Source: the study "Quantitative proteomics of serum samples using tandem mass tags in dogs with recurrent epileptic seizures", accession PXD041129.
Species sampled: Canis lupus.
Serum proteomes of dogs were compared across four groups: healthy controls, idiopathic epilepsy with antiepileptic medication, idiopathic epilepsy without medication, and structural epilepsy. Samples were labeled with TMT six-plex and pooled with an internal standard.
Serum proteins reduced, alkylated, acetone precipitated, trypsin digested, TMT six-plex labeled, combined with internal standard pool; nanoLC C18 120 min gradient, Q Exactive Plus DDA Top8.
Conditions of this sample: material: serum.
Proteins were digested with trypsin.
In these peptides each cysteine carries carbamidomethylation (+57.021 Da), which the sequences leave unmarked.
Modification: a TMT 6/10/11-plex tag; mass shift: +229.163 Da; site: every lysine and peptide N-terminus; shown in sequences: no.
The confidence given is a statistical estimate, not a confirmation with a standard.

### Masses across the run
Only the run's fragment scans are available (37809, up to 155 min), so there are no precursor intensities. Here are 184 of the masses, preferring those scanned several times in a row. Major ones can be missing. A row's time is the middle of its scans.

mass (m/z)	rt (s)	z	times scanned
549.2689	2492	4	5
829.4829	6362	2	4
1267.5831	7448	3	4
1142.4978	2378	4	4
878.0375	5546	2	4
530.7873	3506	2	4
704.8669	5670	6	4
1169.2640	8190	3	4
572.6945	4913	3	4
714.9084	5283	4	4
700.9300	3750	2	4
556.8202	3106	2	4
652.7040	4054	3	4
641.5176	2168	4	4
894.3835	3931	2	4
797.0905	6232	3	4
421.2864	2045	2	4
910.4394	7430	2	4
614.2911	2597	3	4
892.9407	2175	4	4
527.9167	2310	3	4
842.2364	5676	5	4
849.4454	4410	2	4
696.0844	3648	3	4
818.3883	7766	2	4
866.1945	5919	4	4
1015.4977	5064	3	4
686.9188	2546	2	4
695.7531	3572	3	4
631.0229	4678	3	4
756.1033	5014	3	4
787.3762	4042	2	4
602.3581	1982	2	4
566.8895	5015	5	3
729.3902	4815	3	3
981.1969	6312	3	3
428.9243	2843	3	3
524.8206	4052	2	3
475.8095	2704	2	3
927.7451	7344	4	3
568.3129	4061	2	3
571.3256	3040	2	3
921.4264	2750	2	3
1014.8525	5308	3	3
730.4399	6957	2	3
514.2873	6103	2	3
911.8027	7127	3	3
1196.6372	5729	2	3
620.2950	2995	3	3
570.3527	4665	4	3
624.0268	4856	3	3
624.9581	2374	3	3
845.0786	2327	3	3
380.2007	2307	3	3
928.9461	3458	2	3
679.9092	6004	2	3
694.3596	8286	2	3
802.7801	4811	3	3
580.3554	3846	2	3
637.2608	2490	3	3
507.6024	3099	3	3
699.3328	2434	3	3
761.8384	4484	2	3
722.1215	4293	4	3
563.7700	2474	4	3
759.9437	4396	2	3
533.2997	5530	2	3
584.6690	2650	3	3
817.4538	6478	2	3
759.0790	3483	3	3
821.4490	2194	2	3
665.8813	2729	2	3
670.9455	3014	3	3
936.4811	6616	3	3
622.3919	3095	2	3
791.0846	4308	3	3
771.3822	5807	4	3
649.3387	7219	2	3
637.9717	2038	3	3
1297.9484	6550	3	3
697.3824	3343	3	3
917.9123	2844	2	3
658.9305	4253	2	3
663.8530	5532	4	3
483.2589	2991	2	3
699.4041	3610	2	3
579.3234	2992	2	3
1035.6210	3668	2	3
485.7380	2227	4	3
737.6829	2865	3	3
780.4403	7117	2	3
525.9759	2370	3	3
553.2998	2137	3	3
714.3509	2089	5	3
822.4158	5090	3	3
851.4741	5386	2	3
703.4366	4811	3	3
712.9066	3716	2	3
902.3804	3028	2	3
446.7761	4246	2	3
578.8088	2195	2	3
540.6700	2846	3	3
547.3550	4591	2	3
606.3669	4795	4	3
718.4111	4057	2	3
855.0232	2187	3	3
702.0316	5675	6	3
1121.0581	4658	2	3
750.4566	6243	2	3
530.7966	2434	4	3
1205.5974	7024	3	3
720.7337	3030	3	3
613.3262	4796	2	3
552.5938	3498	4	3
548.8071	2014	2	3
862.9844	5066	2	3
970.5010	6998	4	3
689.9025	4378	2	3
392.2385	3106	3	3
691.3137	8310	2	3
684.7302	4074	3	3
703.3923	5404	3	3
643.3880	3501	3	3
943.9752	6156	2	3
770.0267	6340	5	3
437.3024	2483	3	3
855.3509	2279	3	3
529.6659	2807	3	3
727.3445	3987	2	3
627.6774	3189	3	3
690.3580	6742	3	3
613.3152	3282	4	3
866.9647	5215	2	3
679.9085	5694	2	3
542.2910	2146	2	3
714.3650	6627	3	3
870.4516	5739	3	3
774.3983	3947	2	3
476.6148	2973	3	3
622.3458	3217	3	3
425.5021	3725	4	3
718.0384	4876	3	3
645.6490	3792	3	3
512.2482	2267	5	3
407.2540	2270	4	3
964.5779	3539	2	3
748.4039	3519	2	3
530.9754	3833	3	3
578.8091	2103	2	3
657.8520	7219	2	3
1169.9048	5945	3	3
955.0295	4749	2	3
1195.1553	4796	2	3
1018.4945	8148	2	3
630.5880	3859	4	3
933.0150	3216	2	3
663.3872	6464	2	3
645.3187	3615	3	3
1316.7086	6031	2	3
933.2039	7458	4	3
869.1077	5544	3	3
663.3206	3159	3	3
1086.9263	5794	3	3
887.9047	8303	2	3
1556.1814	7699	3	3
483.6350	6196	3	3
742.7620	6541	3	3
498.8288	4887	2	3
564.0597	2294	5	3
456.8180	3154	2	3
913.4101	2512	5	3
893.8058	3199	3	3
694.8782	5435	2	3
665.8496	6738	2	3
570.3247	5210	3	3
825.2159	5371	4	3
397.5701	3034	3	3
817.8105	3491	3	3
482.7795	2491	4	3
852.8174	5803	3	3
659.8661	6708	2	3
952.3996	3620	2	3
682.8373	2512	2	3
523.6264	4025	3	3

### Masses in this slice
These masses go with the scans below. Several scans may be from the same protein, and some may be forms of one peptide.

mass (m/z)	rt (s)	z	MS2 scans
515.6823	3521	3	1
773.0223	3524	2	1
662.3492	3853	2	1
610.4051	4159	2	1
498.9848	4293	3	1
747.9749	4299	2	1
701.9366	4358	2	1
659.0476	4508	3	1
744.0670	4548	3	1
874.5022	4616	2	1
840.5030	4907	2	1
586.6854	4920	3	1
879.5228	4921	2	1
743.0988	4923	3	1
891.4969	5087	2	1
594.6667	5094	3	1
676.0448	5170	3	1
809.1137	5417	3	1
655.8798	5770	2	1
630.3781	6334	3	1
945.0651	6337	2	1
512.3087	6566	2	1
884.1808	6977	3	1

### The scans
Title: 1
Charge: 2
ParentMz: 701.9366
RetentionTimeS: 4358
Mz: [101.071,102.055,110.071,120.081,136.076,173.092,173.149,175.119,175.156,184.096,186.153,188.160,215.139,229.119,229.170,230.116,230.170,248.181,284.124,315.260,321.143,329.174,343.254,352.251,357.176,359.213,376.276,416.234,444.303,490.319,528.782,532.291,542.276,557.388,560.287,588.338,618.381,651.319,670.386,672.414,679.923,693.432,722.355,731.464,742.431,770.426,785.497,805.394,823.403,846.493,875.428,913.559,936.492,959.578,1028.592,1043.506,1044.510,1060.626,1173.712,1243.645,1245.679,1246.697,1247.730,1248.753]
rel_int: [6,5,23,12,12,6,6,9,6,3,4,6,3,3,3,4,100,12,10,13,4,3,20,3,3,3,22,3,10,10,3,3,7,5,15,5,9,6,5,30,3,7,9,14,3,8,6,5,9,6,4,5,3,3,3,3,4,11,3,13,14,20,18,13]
Fragment ions: imm. Q (101.071), intact tag (230.170), a1 (315.260), b1 (343.254), int. DIQ (357.176), y1 (376.276), b2 (444.303), y2 (490.319), b3 (557.388), y3 (618.381), b4 (672.414), precursor-NH3(2+) (693.432), y4 (731.464), b5 (785.497), y5 (846.493), b6 (913.559), y6 (959.578), y7 (1060.626)
Leading candidate: LTLDIQNK 99%

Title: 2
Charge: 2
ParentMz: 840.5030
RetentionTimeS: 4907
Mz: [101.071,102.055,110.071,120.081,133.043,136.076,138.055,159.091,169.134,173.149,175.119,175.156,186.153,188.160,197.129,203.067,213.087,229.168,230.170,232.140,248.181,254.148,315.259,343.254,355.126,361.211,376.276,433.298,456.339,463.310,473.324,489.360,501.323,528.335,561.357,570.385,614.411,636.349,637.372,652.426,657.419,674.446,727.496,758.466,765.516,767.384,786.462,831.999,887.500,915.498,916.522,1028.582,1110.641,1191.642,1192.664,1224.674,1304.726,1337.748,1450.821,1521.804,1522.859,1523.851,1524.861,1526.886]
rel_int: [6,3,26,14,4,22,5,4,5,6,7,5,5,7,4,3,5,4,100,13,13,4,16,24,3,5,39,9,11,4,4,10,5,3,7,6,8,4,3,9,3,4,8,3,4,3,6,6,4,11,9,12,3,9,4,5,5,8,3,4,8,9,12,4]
Fragment ions: imm. E (102.055), imm. Y (136.076), intact tag (230.170), a1 (315.259), b1 (343.254), y1 (376.276), b2 (456.339), y2 (489.360), b3 (570.385), y3 (652.426), b4 (657.419), a5 (758.466), y4 (765.516), b5 (786.462), precursor-NH3(2+) (831.999), a6 (887.500), b6 (915.498), b7 (1028.582), y7 (1110.641), b8 (1191.642), y8 (1224.674), b9 (1304.726), y9 (1337.748)
Leading candidate: ILNSEELYIK 99%

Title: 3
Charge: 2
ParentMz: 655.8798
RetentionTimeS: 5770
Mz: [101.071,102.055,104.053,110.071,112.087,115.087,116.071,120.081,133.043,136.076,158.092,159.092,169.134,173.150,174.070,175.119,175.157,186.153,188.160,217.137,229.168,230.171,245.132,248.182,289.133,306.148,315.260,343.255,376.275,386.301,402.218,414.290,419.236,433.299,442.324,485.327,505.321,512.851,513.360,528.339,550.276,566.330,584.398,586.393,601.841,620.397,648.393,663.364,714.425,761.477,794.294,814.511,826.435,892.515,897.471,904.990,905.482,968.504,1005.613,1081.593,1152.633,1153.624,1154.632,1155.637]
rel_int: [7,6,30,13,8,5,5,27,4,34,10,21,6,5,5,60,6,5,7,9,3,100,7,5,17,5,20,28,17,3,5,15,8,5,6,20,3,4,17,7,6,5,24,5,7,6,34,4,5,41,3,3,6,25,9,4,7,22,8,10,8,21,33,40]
Fragment ions: imm. M (104.053), imm. R-NH3 (112.087), imm. Y (136.076), y1-NH3 (158.092), y1 (175.119), int. LM-CO (217.137), intact tag (230.171), int. LM (245.132), y2-NH3 (289.133), a1 (315.260), b1 (343.255), a2 (386.301), y3-NH3 (402.218), b2 (414.290), y3 (419.236), b3 (485.327), y4 (550.276), a4 (620.397), b4 (648.393), y5 (663.364), b5 (761.477), y6 (826.435), b6 (892.515), y7 (897.471), y8 (968.504), b7 (1005.613)
Leading candidate: LAAYLMLMR 99%

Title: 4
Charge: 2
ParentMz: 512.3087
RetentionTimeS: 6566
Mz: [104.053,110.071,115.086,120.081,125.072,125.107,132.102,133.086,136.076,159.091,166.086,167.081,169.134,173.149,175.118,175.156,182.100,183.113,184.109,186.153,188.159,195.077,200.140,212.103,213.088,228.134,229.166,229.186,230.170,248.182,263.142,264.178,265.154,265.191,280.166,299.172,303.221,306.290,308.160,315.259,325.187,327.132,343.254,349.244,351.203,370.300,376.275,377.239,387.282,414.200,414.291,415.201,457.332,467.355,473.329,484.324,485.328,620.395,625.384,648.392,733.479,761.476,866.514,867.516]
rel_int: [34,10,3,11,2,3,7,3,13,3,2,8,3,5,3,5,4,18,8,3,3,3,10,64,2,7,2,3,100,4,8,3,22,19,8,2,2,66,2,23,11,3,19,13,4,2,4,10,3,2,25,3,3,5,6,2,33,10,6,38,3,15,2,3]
Relative to scan 3, this peptide measures about 287.14 Da lighter. Recurring here: scan 3's b1, b2, b3, b4 and b5. Shifted by that mass: scan 3's y4 to 263.142 (y2 here).
Fragment ions: imm. M (104.053), y1 (132.102), imm. Y (136.076), intact tag (230.170), y2 (263.142), a1 (315.259), b1 (343.254), b2 (414.291), a3 (457.332), b3 (485.328), a4 (620.395), b4 (648.392), a5 (733.479), b5 (761.476)
Leading candidate: LAAYLML 98%

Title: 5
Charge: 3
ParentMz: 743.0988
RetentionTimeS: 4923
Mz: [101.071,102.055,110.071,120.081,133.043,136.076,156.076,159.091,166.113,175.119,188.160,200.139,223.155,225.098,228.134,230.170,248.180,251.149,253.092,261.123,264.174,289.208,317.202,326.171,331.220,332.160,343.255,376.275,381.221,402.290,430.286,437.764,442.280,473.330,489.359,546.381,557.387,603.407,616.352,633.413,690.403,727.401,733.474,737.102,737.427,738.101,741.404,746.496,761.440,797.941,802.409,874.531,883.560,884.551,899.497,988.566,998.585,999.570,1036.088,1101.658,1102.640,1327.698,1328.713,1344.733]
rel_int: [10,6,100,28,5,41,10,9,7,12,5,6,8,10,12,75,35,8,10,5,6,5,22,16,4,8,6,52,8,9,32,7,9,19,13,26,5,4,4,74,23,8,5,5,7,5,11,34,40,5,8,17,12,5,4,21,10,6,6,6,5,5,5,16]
Fragment ions: imm. Q (101.071), imm. H (110.071), imm. Y (136.076), int. LN-CO (200.139), int. HL-CO (223.155), int. DH-CO (225.098), int. LN (228.134), intact tag (230.170), int. HL (251.149), int. DH (253.092), int. PY (261.123), a1 (289.208), b1 (317.202), int. PYA (332.160), y1 (376.275), a2 (402.290), b2 (430.286), y6(2+) (442.280), y2 (489.359), y3 (546.381), y4 (633.413), b4 (690.403), precursor-H2O(3+) (737.102), precursor-NH3(3+) (737.427), b11(2+) (741.404), y5 (746.496), b5 (761.440), b12(2+) (797.941), b6 (874.531), y6 (883.560), b7 (988.566), y7 (998.585), b8 (1101.658), b10-NH3 (1327.698), b10-NH3 iso1 (1328.713), b10 (1344.733)
Leading candidate: SLPYALNLQDHLSGLK 99%

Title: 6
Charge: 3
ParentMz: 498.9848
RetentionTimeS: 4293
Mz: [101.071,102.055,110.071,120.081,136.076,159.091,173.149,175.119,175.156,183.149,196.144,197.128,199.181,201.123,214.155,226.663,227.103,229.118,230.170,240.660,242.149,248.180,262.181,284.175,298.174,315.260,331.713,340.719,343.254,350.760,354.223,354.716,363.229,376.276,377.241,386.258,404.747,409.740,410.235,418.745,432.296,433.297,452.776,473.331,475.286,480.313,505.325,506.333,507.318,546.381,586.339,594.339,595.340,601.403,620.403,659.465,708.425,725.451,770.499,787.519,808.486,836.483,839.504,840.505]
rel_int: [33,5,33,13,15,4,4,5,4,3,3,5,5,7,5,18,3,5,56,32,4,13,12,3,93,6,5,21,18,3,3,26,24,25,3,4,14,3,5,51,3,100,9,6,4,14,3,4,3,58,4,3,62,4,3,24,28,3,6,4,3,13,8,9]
Fragment ions: imm. Q (101.071), imm. H (110.071), int. DL-CO (201.123), int. LQ-CO (214.155), int. DL (229.118), intact tag (230.170), b2(2+) (240.660), int. LQ (242.149), b3(2+) (298.174), a1 (315.260), b1 (343.254), b4(2+) (354.716), y1 (376.276), b5-H2O(2+) (409.740), b5-NH3(2+) (410.235), b5(2+) (418.745), y2 (433.297), b6(2+) (475.286), b2 (480.313), y3 (546.381), b3 (595.340), y4 (659.465), b4 (708.425), y5-NH3 (770.499), y5 (787.519), a5 (808.486), b5 (836.483)
Leading candidate: LHDLQLLGK 99%

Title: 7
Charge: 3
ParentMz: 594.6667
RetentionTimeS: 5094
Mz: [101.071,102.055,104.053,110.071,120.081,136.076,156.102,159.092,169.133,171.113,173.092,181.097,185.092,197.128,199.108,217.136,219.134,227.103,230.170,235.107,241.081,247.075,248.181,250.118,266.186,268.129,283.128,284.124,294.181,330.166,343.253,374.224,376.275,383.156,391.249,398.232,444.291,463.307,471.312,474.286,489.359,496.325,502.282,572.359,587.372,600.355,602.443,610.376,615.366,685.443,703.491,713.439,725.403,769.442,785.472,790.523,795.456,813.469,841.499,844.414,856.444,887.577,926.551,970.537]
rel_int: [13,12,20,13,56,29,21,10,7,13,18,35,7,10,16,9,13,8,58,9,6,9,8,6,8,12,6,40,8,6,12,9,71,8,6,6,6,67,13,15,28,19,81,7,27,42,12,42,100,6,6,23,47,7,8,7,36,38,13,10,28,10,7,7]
Fragment ions: imm. Q (101.071), imm. M (104.053), imm. F (120.081), int. PT-CO (171.113), int. PT-H2O (181.097), int. PT (199.108), intact tag (230.170), int. FS (235.107), int. MD (247.075), b2 (374.224), y1 (376.275), y2 (463.307), a3 (474.286), b3 (502.282), a4 (587.372), y3 (610.376), b4 (615.366), y4 (725.403), a6 (785.472), b6-H2O (795.456), b6 (813.469), y5 (856.444), b7 (926.551)
Leading candidate: GSQLPTIMDFSK 99%

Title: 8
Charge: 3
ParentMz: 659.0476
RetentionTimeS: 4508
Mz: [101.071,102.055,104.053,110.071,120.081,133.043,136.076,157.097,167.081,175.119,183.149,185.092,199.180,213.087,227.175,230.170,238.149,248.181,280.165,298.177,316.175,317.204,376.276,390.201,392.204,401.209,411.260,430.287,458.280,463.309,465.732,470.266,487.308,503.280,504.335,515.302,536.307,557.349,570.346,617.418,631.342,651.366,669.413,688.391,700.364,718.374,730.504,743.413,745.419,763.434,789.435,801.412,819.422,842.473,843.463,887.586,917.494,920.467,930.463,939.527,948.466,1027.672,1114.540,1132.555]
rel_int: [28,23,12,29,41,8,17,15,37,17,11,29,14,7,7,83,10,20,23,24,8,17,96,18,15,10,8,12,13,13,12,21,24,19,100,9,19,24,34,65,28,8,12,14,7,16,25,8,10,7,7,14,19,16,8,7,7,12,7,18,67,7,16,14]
Fragment ions: imm. Q (101.071), imm. E (102.055), imm. C(cam) (133.043), int. PS-CO (157.097), int. PS-H2O (167.081), int. PS (185.092), int. LL-CO (199.180), int. LL (227.175), intact tag (230.170), int. PSL-H2O (280.165), int. PSL (298.177), y1 (376.276), b1 (390.201), int. PSLL (411.260), y2-NH3 (487.308), b2 (503.280), y2 (504.335), y8-NH3(2+) (570.346), y3 (617.418), b3 (631.342), b4-H2O (700.364), b4 (718.374), y4 (730.504), b5-H2O (801.412), b5 (819.422), a6 (920.467), b6-H2O (930.463), b6 (948.466), y7 (1027.672), b8-H2O (1114.540), b8 (1132.555)
Leading candidate: CIQSTEPSLLIQK 99%

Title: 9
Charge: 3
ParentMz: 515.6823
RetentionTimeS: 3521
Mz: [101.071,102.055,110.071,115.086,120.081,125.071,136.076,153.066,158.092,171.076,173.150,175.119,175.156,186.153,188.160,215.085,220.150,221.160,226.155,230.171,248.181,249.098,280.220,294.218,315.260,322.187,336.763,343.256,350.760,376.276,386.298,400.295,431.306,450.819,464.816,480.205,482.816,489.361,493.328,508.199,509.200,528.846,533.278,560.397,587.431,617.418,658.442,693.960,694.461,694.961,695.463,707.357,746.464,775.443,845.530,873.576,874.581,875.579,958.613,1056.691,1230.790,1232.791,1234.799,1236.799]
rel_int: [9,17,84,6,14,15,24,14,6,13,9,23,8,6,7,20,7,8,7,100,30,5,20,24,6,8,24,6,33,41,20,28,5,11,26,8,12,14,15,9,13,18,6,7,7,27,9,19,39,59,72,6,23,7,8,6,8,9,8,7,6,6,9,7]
Fragment ions: imm. E (102.055), intact tag (230.171), b1(2+) (294.218), b2(2+) (350.760), y1 (376.276), b3(2+) (400.295), b4(2+) (464.816), y2 (489.361), b5(2+) (493.328), b6(2+) (528.846), y3 (560.397), b1 (587.431), y4 (617.418), y5 (746.464), y6 (845.530), y7 (958.613), b6 (1056.691)
Leading candidate: KLVEGALK 99%

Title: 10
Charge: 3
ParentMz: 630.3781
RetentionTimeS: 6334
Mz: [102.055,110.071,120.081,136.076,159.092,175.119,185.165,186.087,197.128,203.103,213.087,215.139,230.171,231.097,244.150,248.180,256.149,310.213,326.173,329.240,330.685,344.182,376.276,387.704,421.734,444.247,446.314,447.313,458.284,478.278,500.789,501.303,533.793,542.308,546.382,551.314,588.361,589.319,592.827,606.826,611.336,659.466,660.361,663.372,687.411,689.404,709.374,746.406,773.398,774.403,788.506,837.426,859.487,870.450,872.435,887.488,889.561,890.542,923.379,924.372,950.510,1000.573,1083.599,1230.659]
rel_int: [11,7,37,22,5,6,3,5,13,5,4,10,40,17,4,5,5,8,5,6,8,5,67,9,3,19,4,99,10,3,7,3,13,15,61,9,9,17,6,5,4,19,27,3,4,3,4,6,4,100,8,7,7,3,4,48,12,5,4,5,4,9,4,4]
Fragment ions: imm. E (102.055), int. AN (186.087), int. LT-H2O (197.128), int. TE-CO (203.103), int. TE-H2O (213.087), int. LT (215.139), intact tag (230.171), int. TE (231.097), int. LTE-H2O (326.173), b1 (329.240), int. LTE (344.182), y1 (376.276), y2 (447.313), b2 (458.284), y3 (546.382), b3 (589.319), y4 (659.466), b4 (660.361), a5 (746.406), b5 (774.403), y5 (788.506), a6 (859.487), b6 (887.488), y6 (889.561), b7 (1000.573), b8-H2O (1083.599), b9 (1230.659)
Leading candidate: VEMANLLTELVAK 99%

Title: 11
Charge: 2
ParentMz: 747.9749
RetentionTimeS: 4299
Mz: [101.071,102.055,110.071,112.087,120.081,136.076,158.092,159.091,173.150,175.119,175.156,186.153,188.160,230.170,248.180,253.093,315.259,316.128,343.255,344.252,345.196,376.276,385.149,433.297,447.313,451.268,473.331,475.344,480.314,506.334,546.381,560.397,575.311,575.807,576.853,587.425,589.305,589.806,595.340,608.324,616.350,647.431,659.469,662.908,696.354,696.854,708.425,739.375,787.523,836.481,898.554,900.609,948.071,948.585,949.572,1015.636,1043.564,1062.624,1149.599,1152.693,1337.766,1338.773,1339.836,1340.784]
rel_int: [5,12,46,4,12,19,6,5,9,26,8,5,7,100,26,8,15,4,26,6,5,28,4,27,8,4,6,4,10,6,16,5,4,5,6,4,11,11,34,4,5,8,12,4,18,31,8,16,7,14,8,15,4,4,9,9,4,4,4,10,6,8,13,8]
Same neutral mass as scan 6, at another charge and at about the same time. The peaks in common include scan 6's b3, b4, b5, y1, y2, y3, y4 and y5.
Fragment ions: imm. Q (101.071), imm. H (110.071), intact tag (230.170), a1 (315.259), b1 (343.255), y1 (376.276), y2 (433.297), b2 (480.314), y3 (546.381), y8(2+) (576.853), b3 (595.340), y4 (659.469), b4 (708.425), y5 (787.523), b5 (836.481), y6 (900.609), b6 (949.572), y7 (1015.636), y8 (1152.693)
Leading candidate: LHDLQLLGK 99%

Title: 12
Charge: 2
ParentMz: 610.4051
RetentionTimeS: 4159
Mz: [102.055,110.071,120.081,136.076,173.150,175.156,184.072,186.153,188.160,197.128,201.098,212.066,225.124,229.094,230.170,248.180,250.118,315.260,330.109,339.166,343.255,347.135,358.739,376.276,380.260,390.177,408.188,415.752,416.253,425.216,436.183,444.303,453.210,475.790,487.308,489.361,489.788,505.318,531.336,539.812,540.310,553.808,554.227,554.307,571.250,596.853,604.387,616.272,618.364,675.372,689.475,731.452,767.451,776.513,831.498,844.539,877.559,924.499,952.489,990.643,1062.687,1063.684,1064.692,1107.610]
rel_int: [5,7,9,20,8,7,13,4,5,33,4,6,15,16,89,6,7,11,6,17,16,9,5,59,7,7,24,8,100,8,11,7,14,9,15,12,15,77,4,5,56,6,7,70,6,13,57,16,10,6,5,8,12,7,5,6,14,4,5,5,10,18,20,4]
Fragment ions: intact tag (230.170), a1 (315.260), b1 (343.255), y1 (376.276), b2 (444.303), y2 (489.361), b3 (531.336), b4 (618.364), y4 (689.475), b5 (731.452), y5 (776.513), b6 (844.539), y6 (877.559)
Leading candidate: LTSSILK 90%

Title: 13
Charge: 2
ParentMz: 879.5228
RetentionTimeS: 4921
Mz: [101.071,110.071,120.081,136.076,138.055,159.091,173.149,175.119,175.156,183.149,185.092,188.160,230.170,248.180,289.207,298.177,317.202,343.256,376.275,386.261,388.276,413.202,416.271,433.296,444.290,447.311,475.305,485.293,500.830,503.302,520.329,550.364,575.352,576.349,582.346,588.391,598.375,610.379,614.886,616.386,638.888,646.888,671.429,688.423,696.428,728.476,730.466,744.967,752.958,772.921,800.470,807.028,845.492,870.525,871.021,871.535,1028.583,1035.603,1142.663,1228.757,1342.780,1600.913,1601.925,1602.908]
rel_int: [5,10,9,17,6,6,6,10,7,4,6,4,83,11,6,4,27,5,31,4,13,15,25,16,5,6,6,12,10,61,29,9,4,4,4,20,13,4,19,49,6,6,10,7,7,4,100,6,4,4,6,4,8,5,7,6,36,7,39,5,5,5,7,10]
Fragment ions: int. PS (185.092), intact tag (230.170), a1 (289.207), int. SLP (298.177), b1 (317.202), y1 (376.275), a2 (388.276), int. PSLD (413.202), b2 (416.271), y2 (433.296), a3 (475.305), b3-H2O (485.293), b3 (503.302), y3 (520.329), a4 (588.391), b4-H2O (598.375), b4 (616.386), y5 (730.466), b6 (800.470), y6 (845.492), precursor-H2O(2+) (870.525), precursor-H2O(2+) iso1 (871.021), b8 (1028.583), y9 (1142.663), y11 (1342.780)
Leading candidate: SVSLPSLDPISGK 99%

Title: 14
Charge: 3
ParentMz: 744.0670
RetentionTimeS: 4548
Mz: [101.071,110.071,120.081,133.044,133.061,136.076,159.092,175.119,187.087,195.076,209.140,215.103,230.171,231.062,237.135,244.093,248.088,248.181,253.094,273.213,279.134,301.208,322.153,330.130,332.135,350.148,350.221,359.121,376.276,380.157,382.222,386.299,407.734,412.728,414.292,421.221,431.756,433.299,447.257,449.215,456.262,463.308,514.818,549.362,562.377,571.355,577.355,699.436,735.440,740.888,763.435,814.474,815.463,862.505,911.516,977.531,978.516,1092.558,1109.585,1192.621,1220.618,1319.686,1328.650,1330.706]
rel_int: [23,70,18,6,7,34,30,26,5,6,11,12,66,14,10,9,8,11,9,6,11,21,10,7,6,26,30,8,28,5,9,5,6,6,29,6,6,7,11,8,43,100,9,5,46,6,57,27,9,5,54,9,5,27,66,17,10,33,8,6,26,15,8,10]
Fragment ions: imm. Q (101.071), imm. H (110.071), imm. Y (136.076), imm. W (159.092), int. HV-CO (209.140), int. VD (215.103), intact tag (230.171), int. DD (231.062), int. HV (237.135), int. DQ (244.093), int. DH (253.094), a1 (273.213), b1 (301.208), int. YW-CO (322.153), int. VDD (330.130), int. YW (350.148), y4(2+) (350.221), int. DDQ (359.121), y1 (376.276), a2 (386.299), y5(2+) (407.734), b2 (414.292), y6-H2O(2+) (447.257), int. VPDH (449.215), y6(2+) (456.262), y2 (463.308), a3 (549.362), y3 (562.377), b3 (577.355), y4 (699.436), a4 (735.440), b4 (763.435), b5 (862.505), y6 (911.516), b6 (977.531), b7 (1092.558), a8 (1192.621), b8 (1220.618), b9 (1319.686)
Leading candidate: ALYWVDDQVPDHVSK 99%

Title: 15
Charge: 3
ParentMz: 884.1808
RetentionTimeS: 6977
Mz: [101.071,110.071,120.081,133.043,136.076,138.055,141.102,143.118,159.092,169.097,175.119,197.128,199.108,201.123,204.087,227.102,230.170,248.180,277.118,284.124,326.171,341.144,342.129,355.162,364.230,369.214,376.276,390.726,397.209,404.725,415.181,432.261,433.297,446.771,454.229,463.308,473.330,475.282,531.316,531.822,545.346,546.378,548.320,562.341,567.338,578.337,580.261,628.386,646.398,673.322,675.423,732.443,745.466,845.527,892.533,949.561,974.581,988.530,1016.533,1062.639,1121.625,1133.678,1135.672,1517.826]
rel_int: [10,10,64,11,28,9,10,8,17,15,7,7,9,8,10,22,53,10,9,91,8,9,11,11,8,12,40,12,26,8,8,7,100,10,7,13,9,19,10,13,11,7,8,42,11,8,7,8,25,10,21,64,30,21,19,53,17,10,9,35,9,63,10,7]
Fragment ions: imm. F (120.081), int. AP-CO (141.102), int. AP (169.097), int. TV (201.123), intact tag (230.170), int. FE (277.118), int. PAD (284.124), int. APAD (355.162), y1 (376.276), int. PADL (397.209), b2 (432.261), y2 (433.297), b3 (545.346), y3 (562.341), b4-H2O (628.386), b4 (646.398), int. PADLFE (673.322), y4 (675.423), y5 (732.443), b5 (745.466), y6 (845.527), b6 (892.533), b7 (949.561), y7 (974.581), b8 (1062.639), y8 (1121.625), b9 (1133.678), y12 (1517.826)
Leading candidate: TTLTVFGLAPADLFEIGLEGK 90%

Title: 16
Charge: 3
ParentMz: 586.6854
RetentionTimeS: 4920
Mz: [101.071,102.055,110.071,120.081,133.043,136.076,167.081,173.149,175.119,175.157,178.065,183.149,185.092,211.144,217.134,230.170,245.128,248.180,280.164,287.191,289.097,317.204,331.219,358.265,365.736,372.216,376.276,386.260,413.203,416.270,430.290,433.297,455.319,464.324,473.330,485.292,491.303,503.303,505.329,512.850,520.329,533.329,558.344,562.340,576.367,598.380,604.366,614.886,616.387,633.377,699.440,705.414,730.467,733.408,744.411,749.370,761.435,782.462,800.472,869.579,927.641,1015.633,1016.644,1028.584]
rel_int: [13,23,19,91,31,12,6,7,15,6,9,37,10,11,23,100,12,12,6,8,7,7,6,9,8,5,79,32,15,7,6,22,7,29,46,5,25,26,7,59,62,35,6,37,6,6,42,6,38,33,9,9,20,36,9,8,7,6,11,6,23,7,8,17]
The same neutral mass as scan 13, in a different charge state and at about the same time. Shared peaks include scan 13's b3, b4, b6, b8, y1, y2, y3 and y5.
Fragment ions: intact tag (230.170), b1 (317.204), y1-H2O (358.265), y5(2+) (365.736), y1 (376.276), int. PSLD (413.203), b2 (416.270), y2 (433.297), b3-H2O (485.292), b3 (503.303), y3 (520.329), b4-H2O (598.380), b4 (616.387), y5 (730.467), b6-H2O (782.462), b6 (800.472), b8 (1028.584)
Leading candidate: SVSLPSLDPISGK 99%

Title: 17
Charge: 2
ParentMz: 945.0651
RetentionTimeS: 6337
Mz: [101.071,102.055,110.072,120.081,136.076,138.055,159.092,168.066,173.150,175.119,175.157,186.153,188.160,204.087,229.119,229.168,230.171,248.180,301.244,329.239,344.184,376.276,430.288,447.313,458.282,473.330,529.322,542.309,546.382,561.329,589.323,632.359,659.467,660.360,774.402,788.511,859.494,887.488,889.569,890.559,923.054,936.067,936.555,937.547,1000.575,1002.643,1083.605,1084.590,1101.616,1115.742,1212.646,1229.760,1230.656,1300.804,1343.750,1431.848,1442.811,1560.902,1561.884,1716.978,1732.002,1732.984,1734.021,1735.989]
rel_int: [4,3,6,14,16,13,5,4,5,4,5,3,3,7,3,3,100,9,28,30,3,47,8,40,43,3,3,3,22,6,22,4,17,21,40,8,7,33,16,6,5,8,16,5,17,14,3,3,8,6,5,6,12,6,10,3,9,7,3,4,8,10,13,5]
Same neutral mass as scan 10, at another charge and at about the same time. Recurring here: that scan's b6, b7, b9, y1, y2, y3, y4 and y5.
Fragment ions: imm. E (102.055), intact tag (230.171), a1 (301.244), b1 (329.239), int. LTE (344.184), y1 (376.276), a2 (430.288), y2 (447.313), b2 (458.282), y3 (546.382), a3 (561.329), b3 (589.323), y4 (659.467), b4 (660.360), b5 (774.402), y5 (788.511), a6 (859.494), b6 (887.488), precursor-H2O(2+) (936.067), precursor-NH3(2+) (936.555), b7 (1000.575), y7 (1002.643), b8-H2O (1083.605), b8-NH3 (1084.590), b8 (1101.616), b9-H2O (1212.646), y9 (1229.760), b9 (1230.656), y10 (1300.804), b10 (1343.750), y11 (1431.848), b11 (1442.811), y12 (1560.902)
Leading candidate: VEMANLLTELVAK 99%

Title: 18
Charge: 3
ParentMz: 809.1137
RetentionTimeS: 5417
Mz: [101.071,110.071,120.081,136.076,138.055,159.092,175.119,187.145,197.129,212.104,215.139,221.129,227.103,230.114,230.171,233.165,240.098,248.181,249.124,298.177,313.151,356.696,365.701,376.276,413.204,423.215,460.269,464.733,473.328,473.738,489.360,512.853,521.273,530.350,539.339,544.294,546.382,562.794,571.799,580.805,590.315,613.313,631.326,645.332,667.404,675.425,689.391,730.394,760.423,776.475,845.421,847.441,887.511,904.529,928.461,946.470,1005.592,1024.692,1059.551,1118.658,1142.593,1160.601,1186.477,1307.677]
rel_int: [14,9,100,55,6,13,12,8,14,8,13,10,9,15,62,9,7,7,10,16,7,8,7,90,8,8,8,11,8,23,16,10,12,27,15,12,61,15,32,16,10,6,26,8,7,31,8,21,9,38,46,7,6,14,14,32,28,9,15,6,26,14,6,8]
Fragment ions: imm. Q (101.071), imm. F (120.081), int. TL-CO (187.145), int. TL-H2O (197.129), int. TQ-H2O (212.104), int. TL (215.139), int. TF-CO (221.129), int. TQ (230.114), intact tag (230.171), int. TF (249.124), y1 (376.276), y2 (489.360), b4 (544.294), y3 (546.382), b5-H2O (613.313), b5 (631.326), y4 (675.425), b6 (730.394), y5 (776.475), b7 (845.421), y6-NH3 (887.511), y6 (904.529), b8-H2O (928.461), b8 (946.470), b9 (1059.551), y8 (1118.658), b10-H2O (1142.593), b10 (1160.601), b11 (1307.677)
Leading candidate: EGGASVDTLTFITQTEGLK 99%

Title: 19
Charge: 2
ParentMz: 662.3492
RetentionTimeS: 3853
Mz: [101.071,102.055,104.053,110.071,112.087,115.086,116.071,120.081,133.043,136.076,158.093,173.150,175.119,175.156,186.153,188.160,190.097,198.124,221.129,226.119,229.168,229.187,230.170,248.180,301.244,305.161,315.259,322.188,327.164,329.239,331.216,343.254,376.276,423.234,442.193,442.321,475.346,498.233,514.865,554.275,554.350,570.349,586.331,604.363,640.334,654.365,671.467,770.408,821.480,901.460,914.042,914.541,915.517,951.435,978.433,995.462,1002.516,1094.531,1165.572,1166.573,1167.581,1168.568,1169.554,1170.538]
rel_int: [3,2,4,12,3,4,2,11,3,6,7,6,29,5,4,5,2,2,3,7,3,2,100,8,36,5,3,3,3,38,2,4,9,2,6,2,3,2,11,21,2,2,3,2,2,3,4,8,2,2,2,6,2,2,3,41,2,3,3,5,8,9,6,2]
Fragment ions: imm. Q (101.071), imm. M (104.053), imm. R-NH3 (112.087), imm. F (120.081), y1-NH3 (158.093), y1 (175.119), int. PQ-CO (198.124), int. PQ (226.119), intact tag (230.170), a1 (301.244), y2-NH3 (305.161), y2 (322.188), int. PQT (327.164), b1 (329.239), y3 (423.234), int. PQTD (442.193), y8(2+) (498.233), y4 (554.275), b3 (554.350), b6 (901.460), y8-NH3 (978.433), y8 (995.462), b7 (1002.516)
Leading candidate: VPQTDMTFR 99%

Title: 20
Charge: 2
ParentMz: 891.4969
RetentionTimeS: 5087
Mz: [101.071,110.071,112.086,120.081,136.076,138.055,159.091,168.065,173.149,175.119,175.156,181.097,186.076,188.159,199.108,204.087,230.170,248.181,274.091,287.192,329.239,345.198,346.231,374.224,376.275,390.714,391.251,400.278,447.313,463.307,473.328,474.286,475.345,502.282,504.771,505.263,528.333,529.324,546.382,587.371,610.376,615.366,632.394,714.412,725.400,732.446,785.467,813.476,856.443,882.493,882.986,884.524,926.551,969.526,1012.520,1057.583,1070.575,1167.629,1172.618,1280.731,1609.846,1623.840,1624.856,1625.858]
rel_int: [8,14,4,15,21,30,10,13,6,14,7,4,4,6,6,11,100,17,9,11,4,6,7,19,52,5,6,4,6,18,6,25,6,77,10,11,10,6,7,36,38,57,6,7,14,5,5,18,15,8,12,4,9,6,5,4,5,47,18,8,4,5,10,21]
Same neutral mass as scan 7, in a different charge state and at about the same time. Recurring here: that scan's b3, b4, b7, y1, y2, y3, y4 and y5.
Fragment ions: imm. Q (101.071), imm. F (120.081), int. PT-H2O (181.097), int. PT (199.108), intact tag (230.170), b1 (287.192), a2 (346.231), b2 (374.224), y1 (376.275), y2 (463.307), a3 (474.286), b3 (502.282), a4 (587.371), y3 (610.376), b4 (615.366), y4 (725.400), y5 (856.443), precursor-H2O(2+) (882.493), precursor-NH3(2+) (882.986), b7 (926.551), y6 (969.526), b8 (1057.583), y7 (1070.575), y8 (1167.629), b9 (1172.618)
Leading candidate: GSQLPTIMDFSK 99%

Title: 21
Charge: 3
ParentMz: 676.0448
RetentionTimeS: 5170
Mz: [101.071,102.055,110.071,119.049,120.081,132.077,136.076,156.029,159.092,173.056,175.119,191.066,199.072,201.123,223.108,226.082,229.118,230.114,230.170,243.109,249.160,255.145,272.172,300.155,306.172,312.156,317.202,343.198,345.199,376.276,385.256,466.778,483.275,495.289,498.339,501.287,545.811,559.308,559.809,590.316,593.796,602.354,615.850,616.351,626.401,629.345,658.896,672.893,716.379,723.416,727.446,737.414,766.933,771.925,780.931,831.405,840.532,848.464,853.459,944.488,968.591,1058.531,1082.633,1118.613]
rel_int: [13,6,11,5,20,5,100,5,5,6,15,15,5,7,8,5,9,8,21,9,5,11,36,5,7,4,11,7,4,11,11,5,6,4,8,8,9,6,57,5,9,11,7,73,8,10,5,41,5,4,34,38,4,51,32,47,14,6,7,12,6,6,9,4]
Fragment ions: imm. Q (101.071), y1 (175.119), intact tag (230.170), y2-NH3 (255.145), y2 (272.172), b1 (317.202), int. QIT (343.198), y3 (385.256), b3-H2O (483.275), y4 (498.339), b3 (501.287), y5 (626.401), b4 (629.345), b5 (716.379), y6 (727.446), b6 (831.405), y7 (840.532), b7 (944.488), y8 (968.591), b8 (1058.531), y9 (1082.633)
Leading candidate: SPSQSDINQITQLLPR 99%

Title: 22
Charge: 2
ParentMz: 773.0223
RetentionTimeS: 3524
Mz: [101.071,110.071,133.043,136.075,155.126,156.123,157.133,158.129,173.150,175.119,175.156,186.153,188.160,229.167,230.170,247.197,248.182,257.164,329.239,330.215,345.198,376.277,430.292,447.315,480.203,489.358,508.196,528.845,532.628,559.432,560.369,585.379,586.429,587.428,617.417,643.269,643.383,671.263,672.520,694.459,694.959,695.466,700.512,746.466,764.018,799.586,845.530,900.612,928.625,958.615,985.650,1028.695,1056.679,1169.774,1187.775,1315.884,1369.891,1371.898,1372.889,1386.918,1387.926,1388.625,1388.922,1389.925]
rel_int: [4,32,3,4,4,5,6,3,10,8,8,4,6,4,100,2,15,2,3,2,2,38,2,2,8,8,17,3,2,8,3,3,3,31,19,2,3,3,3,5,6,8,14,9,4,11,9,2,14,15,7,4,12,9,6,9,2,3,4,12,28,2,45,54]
Same neutral mass as scan 9, at another charge and at about the same time. The peaks in common include scan 9's b6, b6(2+), y1, y2, y4, y5, y6 and y7.
Fragment ions: intact tag (230.170), y1 (376.277), y2 (489.358), b6(2+) (528.845), a1 (559.432), b7(2+) (585.379), b1 (587.428), y4 (617.417), a2 (672.520), b2 (700.512), y5 (746.466), precursor-H2O(2+) (764.018), b3 (799.586), y6 (845.530), b4 (928.625), y7 (958.615), b5 (985.650), a6 (1028.695), b6 (1056.679), b7 (1169.774)
Leading candidate: KLVEGALK 99%

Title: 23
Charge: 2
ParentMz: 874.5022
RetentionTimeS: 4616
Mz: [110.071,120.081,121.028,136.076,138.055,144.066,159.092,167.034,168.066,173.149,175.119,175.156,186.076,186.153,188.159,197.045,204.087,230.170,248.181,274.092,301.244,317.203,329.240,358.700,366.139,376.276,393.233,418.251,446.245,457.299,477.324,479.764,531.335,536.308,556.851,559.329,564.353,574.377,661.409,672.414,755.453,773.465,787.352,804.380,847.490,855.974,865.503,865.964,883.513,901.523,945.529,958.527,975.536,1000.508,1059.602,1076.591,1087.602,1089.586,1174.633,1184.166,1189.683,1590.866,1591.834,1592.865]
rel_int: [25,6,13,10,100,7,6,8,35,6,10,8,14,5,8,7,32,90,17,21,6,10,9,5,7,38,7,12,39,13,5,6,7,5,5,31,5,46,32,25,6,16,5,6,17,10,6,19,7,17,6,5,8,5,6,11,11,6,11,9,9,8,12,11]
Fragment ions: imm. W (159.092), intact tag (230.170), b1 (317.203), y1 (376.276), a2 (418.251), b2 (446.245), y2 (477.324), y6-NH3(2+) (479.764), a3 (531.335), b3 (559.329), y3 (574.377), y4 (661.409), b4 (672.414), b5-H2O (755.453), b5 (773.465), y5 (847.490), precursor-H2O(2+) (865.503), b6-H2O (883.513), b6 (901.523), y6-NH3 (958.527), a7 (1059.602), y7 (1076.591), b7 (1087.602), b8 (1174.633), y8 (1189.683)
Leading candidate: SEILTQWSPTK 99%

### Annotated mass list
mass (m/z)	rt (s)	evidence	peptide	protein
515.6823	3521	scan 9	KLVEGALK	APOB
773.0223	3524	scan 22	KLVEGALK	APOB
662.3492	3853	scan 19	VPQTDMTFR	APOB
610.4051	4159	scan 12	LTSSILK	APOB
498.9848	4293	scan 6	LHDLQLLGK	APOB
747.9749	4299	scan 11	LHDLQLLGK	APOB
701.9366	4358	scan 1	LTLDIQNK	APOB
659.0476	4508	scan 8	CIQSTEPSLLIQK	APOB
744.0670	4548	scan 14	ALYWVDDQVPDHVSK	APOB
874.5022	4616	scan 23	SEILTQWSPTK	APOB
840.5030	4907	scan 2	ILNSEELYIK	APOB
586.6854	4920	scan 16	SVSLPSLDPISGK	APOB
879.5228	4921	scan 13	SVSLPSLDPISGK	APOB
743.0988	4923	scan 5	SLPYALNLQDHLSGLK	APOB
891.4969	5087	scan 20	GSQLPTIMDFSK	APOB
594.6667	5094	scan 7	GSQLPTIMDFSK	APOB
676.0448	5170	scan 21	SPSQSDINQITQLLPR	APOB
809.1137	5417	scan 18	EGGASVDTLTFITQTEGLK	APOB
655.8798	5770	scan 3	LAAYLMLMR	APOB
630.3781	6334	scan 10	VEMANLLTELVAK	APOB
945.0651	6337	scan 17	VEMANLLTELVAK	APOB
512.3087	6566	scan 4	LAAYLML	APOB
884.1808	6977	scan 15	TTLTVFGLAPADLFEIGLEGK	APOB

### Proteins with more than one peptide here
- Scans 1, 2, 3, 4, 5, 6, 7, 8, 9, 10, 11, 12, 13, 14, 15, 16, 17, 18, 19, 20, 21, 22 and 23: 18 peptides of Apolipoprotein B (APOB, A0A8I3S4D1). These scans cover residues 501-520, 554-578, 595-604, 608-627, 637-649, 670-690, 713-727, 784-792, 859-871, 1020-1038, 1087-1094, 1130-1140, 1211-1219 and 1239-1254 of its 4446 residues.